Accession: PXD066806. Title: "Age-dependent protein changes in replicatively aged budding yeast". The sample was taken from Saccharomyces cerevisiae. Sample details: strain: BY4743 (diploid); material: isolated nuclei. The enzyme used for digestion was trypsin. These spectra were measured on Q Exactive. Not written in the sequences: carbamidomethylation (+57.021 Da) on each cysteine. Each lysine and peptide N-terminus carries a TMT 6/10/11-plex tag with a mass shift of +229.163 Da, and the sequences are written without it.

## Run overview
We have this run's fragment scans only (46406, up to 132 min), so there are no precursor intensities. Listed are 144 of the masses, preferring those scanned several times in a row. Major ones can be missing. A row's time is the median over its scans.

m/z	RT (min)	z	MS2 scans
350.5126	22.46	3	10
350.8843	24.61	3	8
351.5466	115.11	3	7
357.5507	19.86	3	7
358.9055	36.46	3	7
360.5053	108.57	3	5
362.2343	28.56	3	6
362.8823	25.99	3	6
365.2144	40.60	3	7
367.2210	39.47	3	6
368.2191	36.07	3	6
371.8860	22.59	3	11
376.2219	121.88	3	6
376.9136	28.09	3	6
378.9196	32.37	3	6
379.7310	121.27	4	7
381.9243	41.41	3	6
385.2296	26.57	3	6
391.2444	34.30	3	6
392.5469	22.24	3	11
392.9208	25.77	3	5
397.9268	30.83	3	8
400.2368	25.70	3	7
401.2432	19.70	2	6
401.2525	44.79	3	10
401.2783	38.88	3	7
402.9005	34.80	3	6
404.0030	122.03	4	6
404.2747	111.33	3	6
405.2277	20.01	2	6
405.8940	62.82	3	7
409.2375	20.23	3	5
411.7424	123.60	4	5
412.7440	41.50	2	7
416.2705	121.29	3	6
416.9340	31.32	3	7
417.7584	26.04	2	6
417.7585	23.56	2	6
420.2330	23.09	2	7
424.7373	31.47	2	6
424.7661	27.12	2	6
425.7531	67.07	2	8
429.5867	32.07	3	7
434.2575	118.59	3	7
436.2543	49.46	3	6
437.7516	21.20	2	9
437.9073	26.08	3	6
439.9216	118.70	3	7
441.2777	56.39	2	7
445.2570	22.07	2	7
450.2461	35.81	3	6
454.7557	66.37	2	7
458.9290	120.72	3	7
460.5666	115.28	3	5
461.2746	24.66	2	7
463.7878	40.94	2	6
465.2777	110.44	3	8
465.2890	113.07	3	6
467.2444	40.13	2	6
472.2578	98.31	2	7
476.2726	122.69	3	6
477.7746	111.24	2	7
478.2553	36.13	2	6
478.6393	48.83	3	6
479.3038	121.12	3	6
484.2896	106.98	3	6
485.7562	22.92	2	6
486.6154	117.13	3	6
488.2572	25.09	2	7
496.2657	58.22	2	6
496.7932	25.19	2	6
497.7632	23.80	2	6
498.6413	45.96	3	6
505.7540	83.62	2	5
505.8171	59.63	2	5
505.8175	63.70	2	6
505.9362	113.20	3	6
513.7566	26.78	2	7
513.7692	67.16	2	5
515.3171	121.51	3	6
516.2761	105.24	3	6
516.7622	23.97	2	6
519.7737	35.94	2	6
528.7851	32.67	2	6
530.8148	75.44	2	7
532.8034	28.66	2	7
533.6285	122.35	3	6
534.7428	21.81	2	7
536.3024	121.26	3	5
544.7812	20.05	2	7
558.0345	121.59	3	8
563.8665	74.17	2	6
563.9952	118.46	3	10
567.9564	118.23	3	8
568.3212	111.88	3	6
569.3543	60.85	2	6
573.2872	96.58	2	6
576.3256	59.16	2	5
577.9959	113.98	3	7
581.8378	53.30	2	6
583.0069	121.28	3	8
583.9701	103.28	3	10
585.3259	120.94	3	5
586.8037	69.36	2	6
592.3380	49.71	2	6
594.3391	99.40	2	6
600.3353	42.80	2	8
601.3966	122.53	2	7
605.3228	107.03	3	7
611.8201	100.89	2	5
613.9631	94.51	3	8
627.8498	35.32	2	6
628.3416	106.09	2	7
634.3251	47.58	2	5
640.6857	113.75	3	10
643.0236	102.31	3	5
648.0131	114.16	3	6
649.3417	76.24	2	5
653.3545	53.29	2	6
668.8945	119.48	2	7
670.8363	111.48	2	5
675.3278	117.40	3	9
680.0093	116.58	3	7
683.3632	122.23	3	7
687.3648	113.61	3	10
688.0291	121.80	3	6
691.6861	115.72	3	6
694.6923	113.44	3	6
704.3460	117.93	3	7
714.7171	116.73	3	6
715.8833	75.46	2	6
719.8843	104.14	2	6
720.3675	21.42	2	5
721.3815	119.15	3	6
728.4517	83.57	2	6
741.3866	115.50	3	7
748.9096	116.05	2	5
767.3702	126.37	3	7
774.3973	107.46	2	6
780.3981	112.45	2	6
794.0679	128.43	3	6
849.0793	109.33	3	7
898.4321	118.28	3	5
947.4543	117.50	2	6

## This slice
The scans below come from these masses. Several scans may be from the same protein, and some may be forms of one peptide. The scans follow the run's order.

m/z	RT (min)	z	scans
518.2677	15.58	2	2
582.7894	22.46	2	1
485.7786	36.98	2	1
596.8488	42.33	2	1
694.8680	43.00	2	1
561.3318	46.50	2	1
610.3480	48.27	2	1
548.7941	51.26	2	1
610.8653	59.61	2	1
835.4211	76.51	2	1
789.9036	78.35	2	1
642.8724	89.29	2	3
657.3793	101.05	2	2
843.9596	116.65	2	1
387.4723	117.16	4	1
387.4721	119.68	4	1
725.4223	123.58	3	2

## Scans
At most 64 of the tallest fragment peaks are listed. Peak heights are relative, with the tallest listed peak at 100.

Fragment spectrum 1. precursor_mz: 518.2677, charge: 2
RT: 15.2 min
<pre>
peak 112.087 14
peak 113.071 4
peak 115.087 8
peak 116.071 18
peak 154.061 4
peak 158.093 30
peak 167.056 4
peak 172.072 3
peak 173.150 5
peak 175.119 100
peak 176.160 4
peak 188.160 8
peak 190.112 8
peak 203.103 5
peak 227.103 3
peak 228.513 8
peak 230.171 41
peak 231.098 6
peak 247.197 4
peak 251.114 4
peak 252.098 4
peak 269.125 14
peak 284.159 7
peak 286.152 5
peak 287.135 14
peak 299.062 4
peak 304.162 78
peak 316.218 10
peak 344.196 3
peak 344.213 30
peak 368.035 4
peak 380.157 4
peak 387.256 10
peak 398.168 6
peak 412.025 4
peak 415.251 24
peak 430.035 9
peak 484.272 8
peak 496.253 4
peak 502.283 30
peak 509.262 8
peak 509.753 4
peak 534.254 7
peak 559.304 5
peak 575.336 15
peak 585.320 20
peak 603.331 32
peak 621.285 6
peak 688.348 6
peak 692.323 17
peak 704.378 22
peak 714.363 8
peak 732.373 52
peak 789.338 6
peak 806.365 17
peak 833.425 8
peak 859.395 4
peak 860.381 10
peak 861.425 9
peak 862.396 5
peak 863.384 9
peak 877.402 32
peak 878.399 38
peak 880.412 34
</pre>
Identified fragments: y1 +R (175.12), y2 +E (304.16), y4 +TE (534.25), y5 +S (621.29), y6 +A (692.32), b1 +N (344.21), b2 +A (415.25), b3 +S (502.28), b4 +T (603.33), b5 +E (732.37), y1-NH3 (158.09), y2-H2O (286.15), y2-NH3 (287.14), b3-H2O (484.27), b4-H2O (585.32), b5-H2O (714.36), a1 (316.22), a2 (387.26), a4 (575.34), a5 (704.38), p-H2O++ (509.26), p-NH3++ (509.75), int(TE-CO) (203.10), int(TE) (231.10), imm(R-NH3) (112.09), whole tag (230.17)
Rank 1: NASTEER, high

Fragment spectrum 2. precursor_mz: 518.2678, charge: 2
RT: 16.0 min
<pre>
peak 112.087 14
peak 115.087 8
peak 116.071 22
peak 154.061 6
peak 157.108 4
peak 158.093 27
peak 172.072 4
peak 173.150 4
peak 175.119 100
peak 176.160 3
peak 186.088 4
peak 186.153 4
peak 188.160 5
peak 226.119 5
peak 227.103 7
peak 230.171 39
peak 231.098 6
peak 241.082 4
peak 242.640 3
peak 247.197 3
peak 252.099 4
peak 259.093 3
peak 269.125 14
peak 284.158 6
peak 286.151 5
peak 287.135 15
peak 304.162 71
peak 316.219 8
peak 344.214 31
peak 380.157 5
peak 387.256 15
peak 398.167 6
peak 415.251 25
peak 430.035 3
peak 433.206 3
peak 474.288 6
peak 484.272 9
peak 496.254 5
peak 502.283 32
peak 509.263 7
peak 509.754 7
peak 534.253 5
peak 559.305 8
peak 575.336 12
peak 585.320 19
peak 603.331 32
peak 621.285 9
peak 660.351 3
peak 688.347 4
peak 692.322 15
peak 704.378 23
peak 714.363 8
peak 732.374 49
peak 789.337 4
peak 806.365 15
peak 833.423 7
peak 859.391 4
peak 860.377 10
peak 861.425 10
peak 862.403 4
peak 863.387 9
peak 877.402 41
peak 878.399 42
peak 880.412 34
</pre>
The same precursor as scan 1. The peaks in common include scan 1's b3, b4, b5, y1, y2, y4, y5 and y6.
Identified fragments: y1 +R (175.12), y2 +E (304.16), y3 +E (433.21), y4 +T (534.25), y5 +S (621.29), y6 +A (692.32), b1 +N (344.21), b2 +A (415.25), b3 +S (502.28), b4 +T (603.33), b5 +E (732.37), y1-H2O (157.11), y1-NH3 (158.09), y2-H2O (286.15), y2-NH3 (287.14), b3-H2O (484.27), b4-H2O (585.32), b5-H2O (714.36), a1 (316.22), a2 (387.26), a3 (474.29), a4 (575.34), a5 (704.38), p-H2O++ (509.26), p-NH3++ (509.75), int(TE) (231.10), int(EE-H2O) (241.08), int(EE) (259.09), imm(R-NH3) (112.09), whole tag (230.17)
Rank 1: NASTEER, high

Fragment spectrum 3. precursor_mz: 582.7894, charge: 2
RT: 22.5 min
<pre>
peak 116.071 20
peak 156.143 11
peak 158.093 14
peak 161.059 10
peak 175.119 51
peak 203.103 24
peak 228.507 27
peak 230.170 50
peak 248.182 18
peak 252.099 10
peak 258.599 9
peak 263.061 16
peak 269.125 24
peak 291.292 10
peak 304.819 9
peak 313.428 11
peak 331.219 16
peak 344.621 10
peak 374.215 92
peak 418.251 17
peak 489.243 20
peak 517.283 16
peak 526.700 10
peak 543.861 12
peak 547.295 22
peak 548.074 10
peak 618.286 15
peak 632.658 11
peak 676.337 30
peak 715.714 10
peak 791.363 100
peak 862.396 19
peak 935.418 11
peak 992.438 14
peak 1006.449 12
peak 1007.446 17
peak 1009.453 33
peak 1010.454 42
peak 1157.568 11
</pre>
Identified fragments: y1 +R (175.12), y3 +AQ (374.22), y4 +D (489.24), y5 +E (618.29), b1 +T (331.22), b2 +S (418.25), b3 +E (547.30), b4 +E (676.34), b5 +D (791.36), b6 +A (862.40), y1-NH3 (158.09), whole tag (230.17)
Rank 1: TSEEDAQR, high

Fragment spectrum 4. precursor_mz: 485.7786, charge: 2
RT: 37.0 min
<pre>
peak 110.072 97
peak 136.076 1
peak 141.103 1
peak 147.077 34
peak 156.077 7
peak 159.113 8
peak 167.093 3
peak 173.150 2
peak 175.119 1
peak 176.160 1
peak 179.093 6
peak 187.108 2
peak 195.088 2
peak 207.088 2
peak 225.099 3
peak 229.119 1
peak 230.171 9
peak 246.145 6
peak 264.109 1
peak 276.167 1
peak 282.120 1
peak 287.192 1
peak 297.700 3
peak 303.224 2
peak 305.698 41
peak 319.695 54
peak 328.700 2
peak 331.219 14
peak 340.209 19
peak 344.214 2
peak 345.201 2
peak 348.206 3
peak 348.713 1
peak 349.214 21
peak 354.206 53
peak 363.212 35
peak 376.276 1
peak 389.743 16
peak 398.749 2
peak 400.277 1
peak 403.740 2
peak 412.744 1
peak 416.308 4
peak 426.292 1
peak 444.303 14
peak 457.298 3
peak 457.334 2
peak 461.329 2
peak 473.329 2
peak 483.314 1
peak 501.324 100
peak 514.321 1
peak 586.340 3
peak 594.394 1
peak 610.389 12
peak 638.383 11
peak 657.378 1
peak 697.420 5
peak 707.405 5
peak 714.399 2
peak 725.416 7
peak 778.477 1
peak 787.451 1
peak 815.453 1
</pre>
Identified fragments: y1 +Q (147.08), y2 +V (246.15), b1 +T (331.22), b2 +I (444.30), b3 +G (501.32), b4 +H (638.38), b4++ (319.70), b5 +S (725.42), b5++ (363.21), b6++ +V (412.74), y2-NH3 (229.12), b2-H2O (426.29), b3-H2O (483.31), b5-H2O (707.41), b5-H2O++ (354.21), b6-H2O++ (403.74), a1 (303.22), a2 (416.31), a3 (473.33), a4 (610.39), a5 (697.42), int(SV-CO) (159.11), int(GH-CO) (167.09), int(SV) (187.11), int(GH) (195.09), int(HS-H2O) (207.09), int(HS) (225.10), int(GHS-H2O) (264.11), int(GHS) (282.12), imm(H) (110.07), whole tag (230.17)
Rank 1: TIGHSVQ, fairly high

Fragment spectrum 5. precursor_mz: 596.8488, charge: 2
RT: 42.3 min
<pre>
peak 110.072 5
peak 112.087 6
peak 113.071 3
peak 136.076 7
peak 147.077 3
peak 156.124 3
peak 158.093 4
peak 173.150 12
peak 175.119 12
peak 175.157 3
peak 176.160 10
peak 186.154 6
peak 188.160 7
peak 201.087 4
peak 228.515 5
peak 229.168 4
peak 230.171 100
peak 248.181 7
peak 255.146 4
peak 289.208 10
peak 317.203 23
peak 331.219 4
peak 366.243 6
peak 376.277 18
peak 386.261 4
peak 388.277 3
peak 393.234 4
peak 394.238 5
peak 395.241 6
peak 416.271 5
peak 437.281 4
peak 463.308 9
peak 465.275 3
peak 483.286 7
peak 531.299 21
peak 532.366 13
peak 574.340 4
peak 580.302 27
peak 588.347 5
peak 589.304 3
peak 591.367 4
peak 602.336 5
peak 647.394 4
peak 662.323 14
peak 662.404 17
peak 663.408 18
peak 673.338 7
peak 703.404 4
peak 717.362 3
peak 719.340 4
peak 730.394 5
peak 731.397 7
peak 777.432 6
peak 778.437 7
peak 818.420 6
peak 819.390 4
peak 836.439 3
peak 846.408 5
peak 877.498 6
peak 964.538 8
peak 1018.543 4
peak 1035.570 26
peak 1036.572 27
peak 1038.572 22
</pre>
Identified fragments: y1 +K (376.28), y2 +S (463.31), y3 +Q (591.37), y4 +A (662.40), y5 +D (777.43), b1 +S (317.20), b2 +V (416.27), b3 +D (531.30), b4 +A (602.34), b5 +Q (730.39), y3-NH3 (574.34), a1 (289.21), a2 (388.28), whole tag (230.17)
Rank 1: SVDAQSK, high

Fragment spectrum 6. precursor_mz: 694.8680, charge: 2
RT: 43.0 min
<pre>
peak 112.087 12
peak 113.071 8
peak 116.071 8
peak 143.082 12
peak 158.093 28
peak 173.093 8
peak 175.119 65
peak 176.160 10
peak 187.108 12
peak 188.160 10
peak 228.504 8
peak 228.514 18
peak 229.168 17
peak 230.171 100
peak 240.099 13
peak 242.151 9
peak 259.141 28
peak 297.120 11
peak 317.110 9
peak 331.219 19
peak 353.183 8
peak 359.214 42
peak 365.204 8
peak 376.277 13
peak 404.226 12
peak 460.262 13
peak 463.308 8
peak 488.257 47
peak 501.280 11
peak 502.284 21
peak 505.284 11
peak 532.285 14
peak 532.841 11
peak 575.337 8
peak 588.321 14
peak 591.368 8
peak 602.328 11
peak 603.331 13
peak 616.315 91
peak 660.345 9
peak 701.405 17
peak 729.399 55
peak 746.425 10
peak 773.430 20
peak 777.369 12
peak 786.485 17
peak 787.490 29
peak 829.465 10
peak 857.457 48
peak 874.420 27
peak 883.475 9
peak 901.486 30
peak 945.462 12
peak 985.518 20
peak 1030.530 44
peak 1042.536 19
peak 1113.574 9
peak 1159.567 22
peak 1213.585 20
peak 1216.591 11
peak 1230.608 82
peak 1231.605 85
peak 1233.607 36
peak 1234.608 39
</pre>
Identified fragments: y1 +R (175.12), y4 +GAT (404.23), y5 +Q (532.29), y6 +Q (660.35), y7 +L (773.43), y8 +Q (901.49), y9 +E (1030.53), b1 +E (359.21), b2 +E (488.26), b3 +Q (616.32), b4 +L (729.40), b5 +Q (857.46), b6 +Q (985.52), b7 +G (1042.54), b8 +A (1113.57), y1-NH3 (158.09), y2-NH3 (259.14), y8-H2O (883.48), a1 (331.22), a2 (460.26), a3 (588.32), a4 (701.41), a5 (829.47), int(AT) (173.09), int(QL) (242.15), imm(R-NH3) (112.09), whole tag (230.17)
Rank 1: EEQLQQGATR, high

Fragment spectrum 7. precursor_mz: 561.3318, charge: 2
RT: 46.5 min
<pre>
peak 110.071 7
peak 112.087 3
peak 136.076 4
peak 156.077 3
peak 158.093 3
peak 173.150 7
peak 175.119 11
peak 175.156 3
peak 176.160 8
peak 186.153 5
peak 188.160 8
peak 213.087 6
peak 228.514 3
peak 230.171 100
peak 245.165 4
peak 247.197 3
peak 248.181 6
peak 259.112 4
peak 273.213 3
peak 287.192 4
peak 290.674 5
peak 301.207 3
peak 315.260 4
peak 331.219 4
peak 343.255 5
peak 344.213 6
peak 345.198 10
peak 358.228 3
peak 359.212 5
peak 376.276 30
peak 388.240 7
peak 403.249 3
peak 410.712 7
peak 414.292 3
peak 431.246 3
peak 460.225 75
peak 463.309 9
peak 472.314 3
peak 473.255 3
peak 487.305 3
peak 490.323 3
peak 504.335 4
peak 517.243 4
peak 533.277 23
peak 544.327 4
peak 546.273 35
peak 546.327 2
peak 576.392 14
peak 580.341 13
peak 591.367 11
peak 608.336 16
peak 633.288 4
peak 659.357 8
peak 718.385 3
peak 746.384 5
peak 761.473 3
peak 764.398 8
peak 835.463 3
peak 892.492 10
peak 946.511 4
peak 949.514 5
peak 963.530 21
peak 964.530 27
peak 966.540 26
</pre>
Identified fragments: y1 +K (376.28), y2 +S (463.31), y3 +L (576.39), b1 +G (287.19), b2 +G (344.21), b3 +S (431.25), b4 +D (546.27), b5 +L (659.36), b6 +S (746.38), a3 (403.25), whole tag (230.17)
Rank 1: GGSDLSK, high

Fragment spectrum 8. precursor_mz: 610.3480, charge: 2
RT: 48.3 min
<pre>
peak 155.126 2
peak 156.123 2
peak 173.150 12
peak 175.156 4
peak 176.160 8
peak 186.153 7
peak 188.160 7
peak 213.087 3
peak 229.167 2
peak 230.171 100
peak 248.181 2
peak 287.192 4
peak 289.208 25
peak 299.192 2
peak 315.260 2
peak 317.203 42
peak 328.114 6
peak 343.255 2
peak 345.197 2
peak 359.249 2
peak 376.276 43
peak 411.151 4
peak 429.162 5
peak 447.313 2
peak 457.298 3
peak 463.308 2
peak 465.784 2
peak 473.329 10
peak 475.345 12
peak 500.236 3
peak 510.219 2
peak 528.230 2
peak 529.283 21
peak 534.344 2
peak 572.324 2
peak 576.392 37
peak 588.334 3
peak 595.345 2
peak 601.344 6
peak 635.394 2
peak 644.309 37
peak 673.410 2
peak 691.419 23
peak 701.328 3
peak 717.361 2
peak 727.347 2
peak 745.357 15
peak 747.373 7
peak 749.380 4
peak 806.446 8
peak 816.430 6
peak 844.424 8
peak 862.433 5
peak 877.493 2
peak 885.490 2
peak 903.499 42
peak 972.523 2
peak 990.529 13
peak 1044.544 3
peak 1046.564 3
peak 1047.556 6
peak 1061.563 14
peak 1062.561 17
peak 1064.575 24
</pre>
Identified fragments: y1 +K (376.28), y2 +V (475.35), y3 +T (576.39), y4 +D (691.42), y5 +D (806.45), y6 +P (903.50), b1 +S (317.20), b3 +PD (529.28), b4 +D (644.31), b5 +T (745.36), b6 +V (844.42), y1-NH3 (359.25), y4-H2O (673.41), y6-H2O (885.49), b5-H2O (727.35), a1 (289.21), a5 (717.36), a6 (816.43), p-H2O++ (601.34), int(PD) (213.09), int(PDD) (328.11), int(PDDT) (429.16), int(PDDTV) (528.23), whole tag (230.17)
Rank 1: SPDDTVK, high

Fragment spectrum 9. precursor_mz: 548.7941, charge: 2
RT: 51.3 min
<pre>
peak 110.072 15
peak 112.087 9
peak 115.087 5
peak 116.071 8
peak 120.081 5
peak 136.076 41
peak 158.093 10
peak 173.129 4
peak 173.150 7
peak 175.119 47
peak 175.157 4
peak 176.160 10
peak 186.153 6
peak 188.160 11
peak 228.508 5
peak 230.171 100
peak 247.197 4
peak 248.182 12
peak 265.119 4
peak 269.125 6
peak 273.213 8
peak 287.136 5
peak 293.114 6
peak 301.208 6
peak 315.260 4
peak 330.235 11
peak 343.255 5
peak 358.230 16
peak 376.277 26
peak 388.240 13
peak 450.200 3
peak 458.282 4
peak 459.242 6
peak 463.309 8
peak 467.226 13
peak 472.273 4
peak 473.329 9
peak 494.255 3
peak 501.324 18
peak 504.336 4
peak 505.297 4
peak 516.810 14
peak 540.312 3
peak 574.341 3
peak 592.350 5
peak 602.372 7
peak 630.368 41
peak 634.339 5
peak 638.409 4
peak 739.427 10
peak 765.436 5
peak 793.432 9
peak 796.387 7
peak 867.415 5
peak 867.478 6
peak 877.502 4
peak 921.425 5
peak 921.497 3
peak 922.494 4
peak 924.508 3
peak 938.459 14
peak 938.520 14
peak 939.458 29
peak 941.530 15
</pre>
Identified fragments: y1 +R (175.12), y3 +YE (467.23), y6 +SIE (796.39), b1 +A (301.21), b2 +S (388.24), b3 +I (501.32), b4 +E (630.37), b5 +Y (793.43), y1-NH3 (158.09), y2-NH3 (287.14), y3-NH3 (450.20), a1 (273.21), a3 (473.33), a4 (602.37), a5 (765.44), imm(R-NH3) (112.09), imm(Y) (136.08), whole tag (230.17)
Rank 1: ASIEYER, high

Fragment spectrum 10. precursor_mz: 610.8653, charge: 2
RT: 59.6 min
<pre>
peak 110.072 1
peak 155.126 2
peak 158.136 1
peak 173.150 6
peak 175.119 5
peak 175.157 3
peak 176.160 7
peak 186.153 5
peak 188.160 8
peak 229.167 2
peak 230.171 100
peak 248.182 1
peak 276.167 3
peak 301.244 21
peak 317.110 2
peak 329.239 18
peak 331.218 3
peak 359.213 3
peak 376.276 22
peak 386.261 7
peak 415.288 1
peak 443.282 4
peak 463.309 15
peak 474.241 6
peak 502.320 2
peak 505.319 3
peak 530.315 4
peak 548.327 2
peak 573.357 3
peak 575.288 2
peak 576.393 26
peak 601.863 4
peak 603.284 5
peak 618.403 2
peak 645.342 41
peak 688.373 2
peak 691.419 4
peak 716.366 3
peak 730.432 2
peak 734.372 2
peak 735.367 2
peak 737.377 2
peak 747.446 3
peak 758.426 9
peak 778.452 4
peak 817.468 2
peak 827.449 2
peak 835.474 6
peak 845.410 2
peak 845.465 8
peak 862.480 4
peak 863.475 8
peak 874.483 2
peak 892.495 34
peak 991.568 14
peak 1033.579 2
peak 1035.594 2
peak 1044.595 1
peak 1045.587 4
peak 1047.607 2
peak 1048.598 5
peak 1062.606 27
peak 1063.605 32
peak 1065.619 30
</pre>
Compared with scan 7, this peptide measures about 99.07 Da heavier. The peaks in common include that scan's y1, y2 and y3. Moved by the same mass: that scan's b1 to 386.26 (b2 here), b2 to 443.28 (b3 here), b3 to 530.32 (b4 here), b4 to 645.34 (b5 here), b5 to 758.43 (b6 here).
Identified fragments: y1 +K (376.28), y2 +S (463.31), y3 +L (576.39), y4 +D (691.42), y5 +S (778.45), y6 +G (835.47), y7 +G (892.50), b1 +V (329.24), b2 +G (386.26), b3 +G (443.28), b4 +S (530.32), b5 +D (645.34), b6 +L (758.43), b7 +S (845.47), y6-H2O (817.47), y7-H2O (874.48), b7-H2O (827.45), a1 (301.24), a3 (415.29), a4 (502.32), a6 (730.43), p-H2O++ (601.86), int(GGSD) (317.11), whole tag (230.17)
Rank 1: VGGSDLSK, high

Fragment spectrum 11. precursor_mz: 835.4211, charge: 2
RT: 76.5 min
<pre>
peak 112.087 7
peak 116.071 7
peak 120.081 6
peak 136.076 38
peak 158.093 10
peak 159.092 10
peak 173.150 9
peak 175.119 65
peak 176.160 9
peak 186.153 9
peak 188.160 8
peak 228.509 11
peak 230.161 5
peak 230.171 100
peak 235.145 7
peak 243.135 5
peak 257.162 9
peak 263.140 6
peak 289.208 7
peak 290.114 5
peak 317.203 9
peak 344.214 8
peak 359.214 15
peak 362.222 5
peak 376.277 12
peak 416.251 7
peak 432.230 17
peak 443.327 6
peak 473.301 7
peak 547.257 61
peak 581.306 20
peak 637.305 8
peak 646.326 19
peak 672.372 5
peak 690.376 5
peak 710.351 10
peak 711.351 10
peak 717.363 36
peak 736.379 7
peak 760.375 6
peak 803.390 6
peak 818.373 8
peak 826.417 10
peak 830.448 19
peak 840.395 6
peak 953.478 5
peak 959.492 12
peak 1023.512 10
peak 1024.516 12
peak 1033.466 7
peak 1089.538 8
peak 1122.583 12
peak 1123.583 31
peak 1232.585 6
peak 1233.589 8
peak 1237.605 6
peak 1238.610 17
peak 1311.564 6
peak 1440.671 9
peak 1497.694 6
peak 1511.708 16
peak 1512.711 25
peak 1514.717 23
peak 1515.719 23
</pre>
Identified fragments: y1 +R (175.12), y5 (581.31), y6 +E (710.35), y9 +ALE (1023.51), y10 +V (1122.58), y11 +D (1237.61), b1 +S (317.20), b2 +D (432.23), b3 +D (547.26), b4 +V (646.33), b5 +A (717.36), b6 +L (830.45), b7 +E (959.49), b10 +EGS (1232.59), y1-NH3 (158.09), y2-NH3 (257.16), a1 (289.21), int(YV-CO) (235.15), int(LE) (243.14), int(YV) (263.14), imm(R-NH3) (112.09), imm(Y) (136.08), whole tag (230.17), y6 M+1 (711.35), y9 M+1 (1024.52), y10 M+1 (1123.58), b10 M+1 (1233.59), y11 M+1 (1238.61)
Rank 1: SDDVALEEGSYVR selected as M+1, high

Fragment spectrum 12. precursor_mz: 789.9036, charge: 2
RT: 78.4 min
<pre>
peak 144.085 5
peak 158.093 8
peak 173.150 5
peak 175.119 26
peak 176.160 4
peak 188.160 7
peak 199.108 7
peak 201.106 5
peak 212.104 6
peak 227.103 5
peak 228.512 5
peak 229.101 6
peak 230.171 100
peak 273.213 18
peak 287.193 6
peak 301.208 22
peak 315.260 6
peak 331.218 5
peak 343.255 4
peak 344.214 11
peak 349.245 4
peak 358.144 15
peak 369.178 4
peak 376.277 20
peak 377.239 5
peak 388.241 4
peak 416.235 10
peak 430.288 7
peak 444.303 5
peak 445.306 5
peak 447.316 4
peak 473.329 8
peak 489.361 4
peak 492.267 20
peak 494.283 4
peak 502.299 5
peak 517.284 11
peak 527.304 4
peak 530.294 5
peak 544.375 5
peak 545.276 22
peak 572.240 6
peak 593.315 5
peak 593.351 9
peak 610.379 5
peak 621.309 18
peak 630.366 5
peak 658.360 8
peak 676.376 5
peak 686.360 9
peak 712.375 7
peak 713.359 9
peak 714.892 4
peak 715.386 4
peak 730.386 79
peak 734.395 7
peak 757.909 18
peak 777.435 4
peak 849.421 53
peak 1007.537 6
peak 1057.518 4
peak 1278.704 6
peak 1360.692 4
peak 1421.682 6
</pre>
Identified fragments: y1 +R (175.12), y6 (730.39), b1 +F (377.24), b2 +D (492.27), b3 +E (621.31), b4 +I (734.40), b5 +D (849.42), y1-NH3 (158.09), y6-H2O (712.38), y6-NH3 (713.36), a1 (349.25), a3 (593.32), whole tag (230.17)
Rank 1: FDEIDPTTQQR, high

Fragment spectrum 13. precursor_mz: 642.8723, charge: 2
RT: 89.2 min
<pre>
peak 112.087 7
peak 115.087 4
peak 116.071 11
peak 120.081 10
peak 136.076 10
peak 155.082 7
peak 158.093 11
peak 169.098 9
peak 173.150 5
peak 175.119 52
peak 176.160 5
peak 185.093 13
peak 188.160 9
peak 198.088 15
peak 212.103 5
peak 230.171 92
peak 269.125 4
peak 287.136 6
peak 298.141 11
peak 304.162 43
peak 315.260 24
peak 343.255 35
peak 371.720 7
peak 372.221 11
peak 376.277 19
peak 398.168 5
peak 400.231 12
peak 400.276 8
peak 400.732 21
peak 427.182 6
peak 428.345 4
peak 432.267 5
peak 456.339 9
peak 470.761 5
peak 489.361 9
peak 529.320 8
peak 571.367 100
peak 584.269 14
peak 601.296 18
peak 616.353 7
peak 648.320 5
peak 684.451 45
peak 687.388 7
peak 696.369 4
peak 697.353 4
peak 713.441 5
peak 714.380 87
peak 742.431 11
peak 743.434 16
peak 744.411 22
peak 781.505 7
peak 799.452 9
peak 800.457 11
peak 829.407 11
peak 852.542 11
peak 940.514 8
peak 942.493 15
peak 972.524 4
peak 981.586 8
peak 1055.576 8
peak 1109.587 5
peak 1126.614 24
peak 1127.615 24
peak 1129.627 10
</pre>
Identified fragments: y1 +R (175.12), y2 +E (304.16), y5 +PAE (601.30), y6 +L (714.38), y7 +D (829.41), y8 +I (942.49), b1 +L (343.26), b2 +I (456.34), b3 +D (571.37), b4 +L (684.45), b5 +P (781.51), b6 +A (852.54), b7 +E (981.59), y1-NH3 (158.09), y2-NH3 (287.14), y5-NH3 (584.27), y6-H2O (696.37), y6-NH3 (697.35), a1 (315.26), a2 (428.35), int(PA) (169.10), int(PAE) (298.14), int(PAEE) (427.18), imm(R-NH3) (112.09), whole tag (230.17)
Rank 1: LIDLPAEER, high

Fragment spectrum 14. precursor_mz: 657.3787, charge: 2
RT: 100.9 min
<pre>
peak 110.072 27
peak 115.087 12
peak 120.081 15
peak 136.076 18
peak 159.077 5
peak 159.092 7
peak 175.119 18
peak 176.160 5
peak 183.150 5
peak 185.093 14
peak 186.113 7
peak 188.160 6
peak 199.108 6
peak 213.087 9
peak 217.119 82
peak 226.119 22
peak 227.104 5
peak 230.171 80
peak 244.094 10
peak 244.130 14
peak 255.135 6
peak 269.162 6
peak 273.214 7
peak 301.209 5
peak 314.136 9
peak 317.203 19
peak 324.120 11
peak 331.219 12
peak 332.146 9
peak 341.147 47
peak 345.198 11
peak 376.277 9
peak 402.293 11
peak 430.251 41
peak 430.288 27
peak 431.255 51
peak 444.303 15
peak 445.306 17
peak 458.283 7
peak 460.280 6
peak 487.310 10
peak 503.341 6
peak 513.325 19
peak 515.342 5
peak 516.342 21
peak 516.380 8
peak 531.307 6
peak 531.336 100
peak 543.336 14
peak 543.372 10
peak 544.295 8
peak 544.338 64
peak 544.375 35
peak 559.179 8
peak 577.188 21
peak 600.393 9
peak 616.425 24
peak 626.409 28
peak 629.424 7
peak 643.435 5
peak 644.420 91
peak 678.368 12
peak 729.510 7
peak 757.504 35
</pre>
Identified fragments: y2 +PT (217.12), y3 +D (332.15), b1 +S (317.20), b2 +I (430.29), b3 +T (531.34), b4 +I (644.42), b5 +I (757.50), y2-H2O (199.11), y3-H2O (314.14), b3-H2O (513.33), b4-H2O (626.41), a2 (402.29), a3 (503.34), a4 (616.43), a5 (729.51), int(PQD) (341.15), whole tag (230.17)
Rank 1: SITIIPQDPT, high

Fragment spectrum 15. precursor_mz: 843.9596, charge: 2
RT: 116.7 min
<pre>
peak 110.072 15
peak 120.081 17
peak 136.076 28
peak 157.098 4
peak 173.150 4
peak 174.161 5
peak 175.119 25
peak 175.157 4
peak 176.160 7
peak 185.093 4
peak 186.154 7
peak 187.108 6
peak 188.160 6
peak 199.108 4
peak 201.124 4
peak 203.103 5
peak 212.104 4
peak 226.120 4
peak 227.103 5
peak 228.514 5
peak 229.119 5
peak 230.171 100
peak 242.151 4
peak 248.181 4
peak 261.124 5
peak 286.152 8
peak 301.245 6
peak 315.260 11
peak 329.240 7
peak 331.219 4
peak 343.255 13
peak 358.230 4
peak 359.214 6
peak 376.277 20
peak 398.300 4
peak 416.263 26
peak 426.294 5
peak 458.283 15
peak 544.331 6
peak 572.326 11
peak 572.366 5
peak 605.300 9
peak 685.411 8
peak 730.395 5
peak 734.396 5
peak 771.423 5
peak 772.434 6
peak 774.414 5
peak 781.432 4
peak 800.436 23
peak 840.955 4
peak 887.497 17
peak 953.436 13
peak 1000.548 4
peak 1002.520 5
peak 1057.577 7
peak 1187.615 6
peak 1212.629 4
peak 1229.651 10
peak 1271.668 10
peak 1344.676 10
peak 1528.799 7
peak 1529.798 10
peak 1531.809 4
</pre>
Identified fragments: y1 +R (175.12), y3 +LQ (416.26), y7 (774.41), y8 +I (887.50), y9 +D (1002.52), y11 +NI (1229.65), y12 +D (1344.68), b1 +I (343.26), b2 +D (458.28), b3 +N (572.33), b4 +I (685.41), b5 +D (800.44), b7 +IS (1000.55), b8 +G (1057.58), b10 +VD (1271.67), y2-NH3 (286.15), y11-NH3 (1212.63), a1 (315.26), a3 (544.33), whole tag (230.17)
Rank 1: IDNIDISGVDLQR, high

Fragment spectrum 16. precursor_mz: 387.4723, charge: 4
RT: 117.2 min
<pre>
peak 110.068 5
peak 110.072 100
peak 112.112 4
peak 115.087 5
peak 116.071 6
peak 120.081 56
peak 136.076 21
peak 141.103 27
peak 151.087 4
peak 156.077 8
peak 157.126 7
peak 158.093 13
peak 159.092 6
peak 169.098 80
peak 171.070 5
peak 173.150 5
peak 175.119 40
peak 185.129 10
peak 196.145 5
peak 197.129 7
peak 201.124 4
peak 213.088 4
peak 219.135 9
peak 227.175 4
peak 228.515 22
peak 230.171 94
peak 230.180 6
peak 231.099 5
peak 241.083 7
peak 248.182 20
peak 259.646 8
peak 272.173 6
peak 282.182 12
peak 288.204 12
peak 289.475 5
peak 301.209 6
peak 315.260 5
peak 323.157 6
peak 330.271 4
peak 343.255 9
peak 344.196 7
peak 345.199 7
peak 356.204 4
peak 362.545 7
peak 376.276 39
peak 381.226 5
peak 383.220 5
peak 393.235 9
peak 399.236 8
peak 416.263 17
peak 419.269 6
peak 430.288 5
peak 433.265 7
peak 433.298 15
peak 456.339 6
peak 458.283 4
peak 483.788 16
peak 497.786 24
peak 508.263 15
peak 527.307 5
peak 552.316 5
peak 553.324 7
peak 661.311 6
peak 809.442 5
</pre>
Identified fragments: y1 +R (175.12), y2 +I (288.20), y3 +Q (416.26), y4 +H (553.32), b1 +Y (393.24), b2 +D (508.26), b3++ +K (433.27), b4++ +E (497.79), y1-NH3 (158.09), y3-NH3 (399.24), p-NH3++++ (383.22), imm(H) (110.07), imm(Y) (136.08), whole tag (230.17)
Rank 1: YDKEHQIR, high

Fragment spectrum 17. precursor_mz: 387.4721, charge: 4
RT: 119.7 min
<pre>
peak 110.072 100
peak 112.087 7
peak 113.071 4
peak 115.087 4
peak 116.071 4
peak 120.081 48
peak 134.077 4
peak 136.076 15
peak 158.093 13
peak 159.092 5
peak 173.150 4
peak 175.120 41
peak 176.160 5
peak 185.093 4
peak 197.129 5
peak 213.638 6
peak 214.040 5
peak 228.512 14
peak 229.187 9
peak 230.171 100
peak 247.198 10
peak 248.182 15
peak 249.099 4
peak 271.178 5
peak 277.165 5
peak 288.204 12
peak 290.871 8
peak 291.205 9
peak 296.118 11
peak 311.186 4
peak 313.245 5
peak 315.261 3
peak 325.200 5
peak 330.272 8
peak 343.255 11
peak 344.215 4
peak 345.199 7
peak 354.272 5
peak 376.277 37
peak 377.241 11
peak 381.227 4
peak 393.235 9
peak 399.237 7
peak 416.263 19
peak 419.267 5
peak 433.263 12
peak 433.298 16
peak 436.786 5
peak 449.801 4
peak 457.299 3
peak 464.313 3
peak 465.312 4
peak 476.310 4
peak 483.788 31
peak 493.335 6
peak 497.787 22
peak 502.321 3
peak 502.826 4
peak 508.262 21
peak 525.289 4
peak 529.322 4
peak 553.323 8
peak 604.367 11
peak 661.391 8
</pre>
The same precursor as scan 16, but 3 min later. Recurring here: scan 16's b1, b2, b3++, b4++, y1, y2, y3 and y4.
Identified fragments: y1 +R (175.12), y2 +I (288.20), y3 +Q (416.26), y4 +H (553.32), y4++ (277.17), b1 +Y (393.24), b2 +D (508.26), b3++ +K (433.26), b4++ +E (497.79), y1-NH3 (158.09), y2-NH3 (271.18), y3-NH3 (399.24), imm(H) (110.07), imm(R-NH3) (112.09), imm(Y) (136.08), whole tag (230.17)
Rank 1: YDKEHQIR, high

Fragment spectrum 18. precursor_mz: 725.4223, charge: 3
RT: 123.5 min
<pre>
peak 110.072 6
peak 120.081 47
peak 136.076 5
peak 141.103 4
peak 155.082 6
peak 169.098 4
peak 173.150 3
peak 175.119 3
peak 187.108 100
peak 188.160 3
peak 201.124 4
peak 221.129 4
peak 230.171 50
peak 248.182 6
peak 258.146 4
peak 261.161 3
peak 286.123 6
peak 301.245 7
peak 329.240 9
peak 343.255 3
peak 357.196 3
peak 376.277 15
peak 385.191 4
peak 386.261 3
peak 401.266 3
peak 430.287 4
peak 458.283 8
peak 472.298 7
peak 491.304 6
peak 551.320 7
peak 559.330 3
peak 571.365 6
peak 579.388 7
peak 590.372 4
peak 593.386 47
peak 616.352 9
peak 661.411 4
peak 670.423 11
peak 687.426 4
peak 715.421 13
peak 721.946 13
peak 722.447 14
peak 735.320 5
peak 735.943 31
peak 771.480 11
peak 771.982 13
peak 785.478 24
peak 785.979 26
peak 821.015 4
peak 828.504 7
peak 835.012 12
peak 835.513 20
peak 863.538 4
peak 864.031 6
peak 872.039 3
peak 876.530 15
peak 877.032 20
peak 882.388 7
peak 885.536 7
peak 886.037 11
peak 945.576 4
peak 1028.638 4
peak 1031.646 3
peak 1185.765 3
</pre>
Identified fragments: y1 +K (376.28), b1 +V (329.24), b3++ +KD (401.27), b6++ +QGD (551.32), a1 (301.25), whole tag (230.17)
Rank 1: VKDQGDPIDMLQK, low or ISEGSAKPTFSFSK selected as M+1, very low
The evidence is split between these peptides.

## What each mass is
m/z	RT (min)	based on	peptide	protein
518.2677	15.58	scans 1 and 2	NASTEER	SEC53
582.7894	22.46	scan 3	TSEEDAQR	SPT5
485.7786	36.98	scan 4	TIGHSVQ	SEC53
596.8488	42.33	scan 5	SVDAQSK	YBT1
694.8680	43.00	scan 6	EEQLQQGATR	YBT1
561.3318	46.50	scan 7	GGSDLSK	SEC53
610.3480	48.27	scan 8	SPDDTVK	SEC53
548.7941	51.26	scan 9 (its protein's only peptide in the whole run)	ASIEYER	OM45 (rests on one peptide)
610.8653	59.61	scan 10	VGGSDLSK	SEC53
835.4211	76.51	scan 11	SDDVALEEGSYVR selected as M+1	SPT5
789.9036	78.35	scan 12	FDEIDPTTQQR	SPT5
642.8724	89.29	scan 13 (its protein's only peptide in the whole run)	LIDLPAEER	GSC2 (rests on one peptide)
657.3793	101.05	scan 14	SITIIPQDPT	YBT1
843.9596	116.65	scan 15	IDNIDISGVDLQR	YBT1
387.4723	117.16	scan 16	YDKEHQIR	SEC53
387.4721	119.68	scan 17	YDKEHQIR	SEC53
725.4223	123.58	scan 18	VKDQGDPIDMLQK (uncertain)	YBT1, if the peptide is right

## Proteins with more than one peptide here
- Scans 1, 2, 4, 7, 8, 10, 16 and 17: 6 peptides of Phosphomannomutase (SEC53, P07283). These scans cover residues 51-58, 142-148, 154-161 and 233-246 of its 254 residues.
- Scans 3, 11 and 12: 3 peptides of Transcription elongation factor SPT5 (SPT5, P27692). These scans cover residues 240-247, 377-389 and 425-435 of its 1063 residues.
- Scans 5, 6, 14 and 15: 4 peptides of ATP-dependent bile acid permease (YBT1, P32386). These scans cover residues 1404-1410, 1441-1453, 1457-1466 and 1499-1508 of its 1661 residues. Scan 18 may belong here too.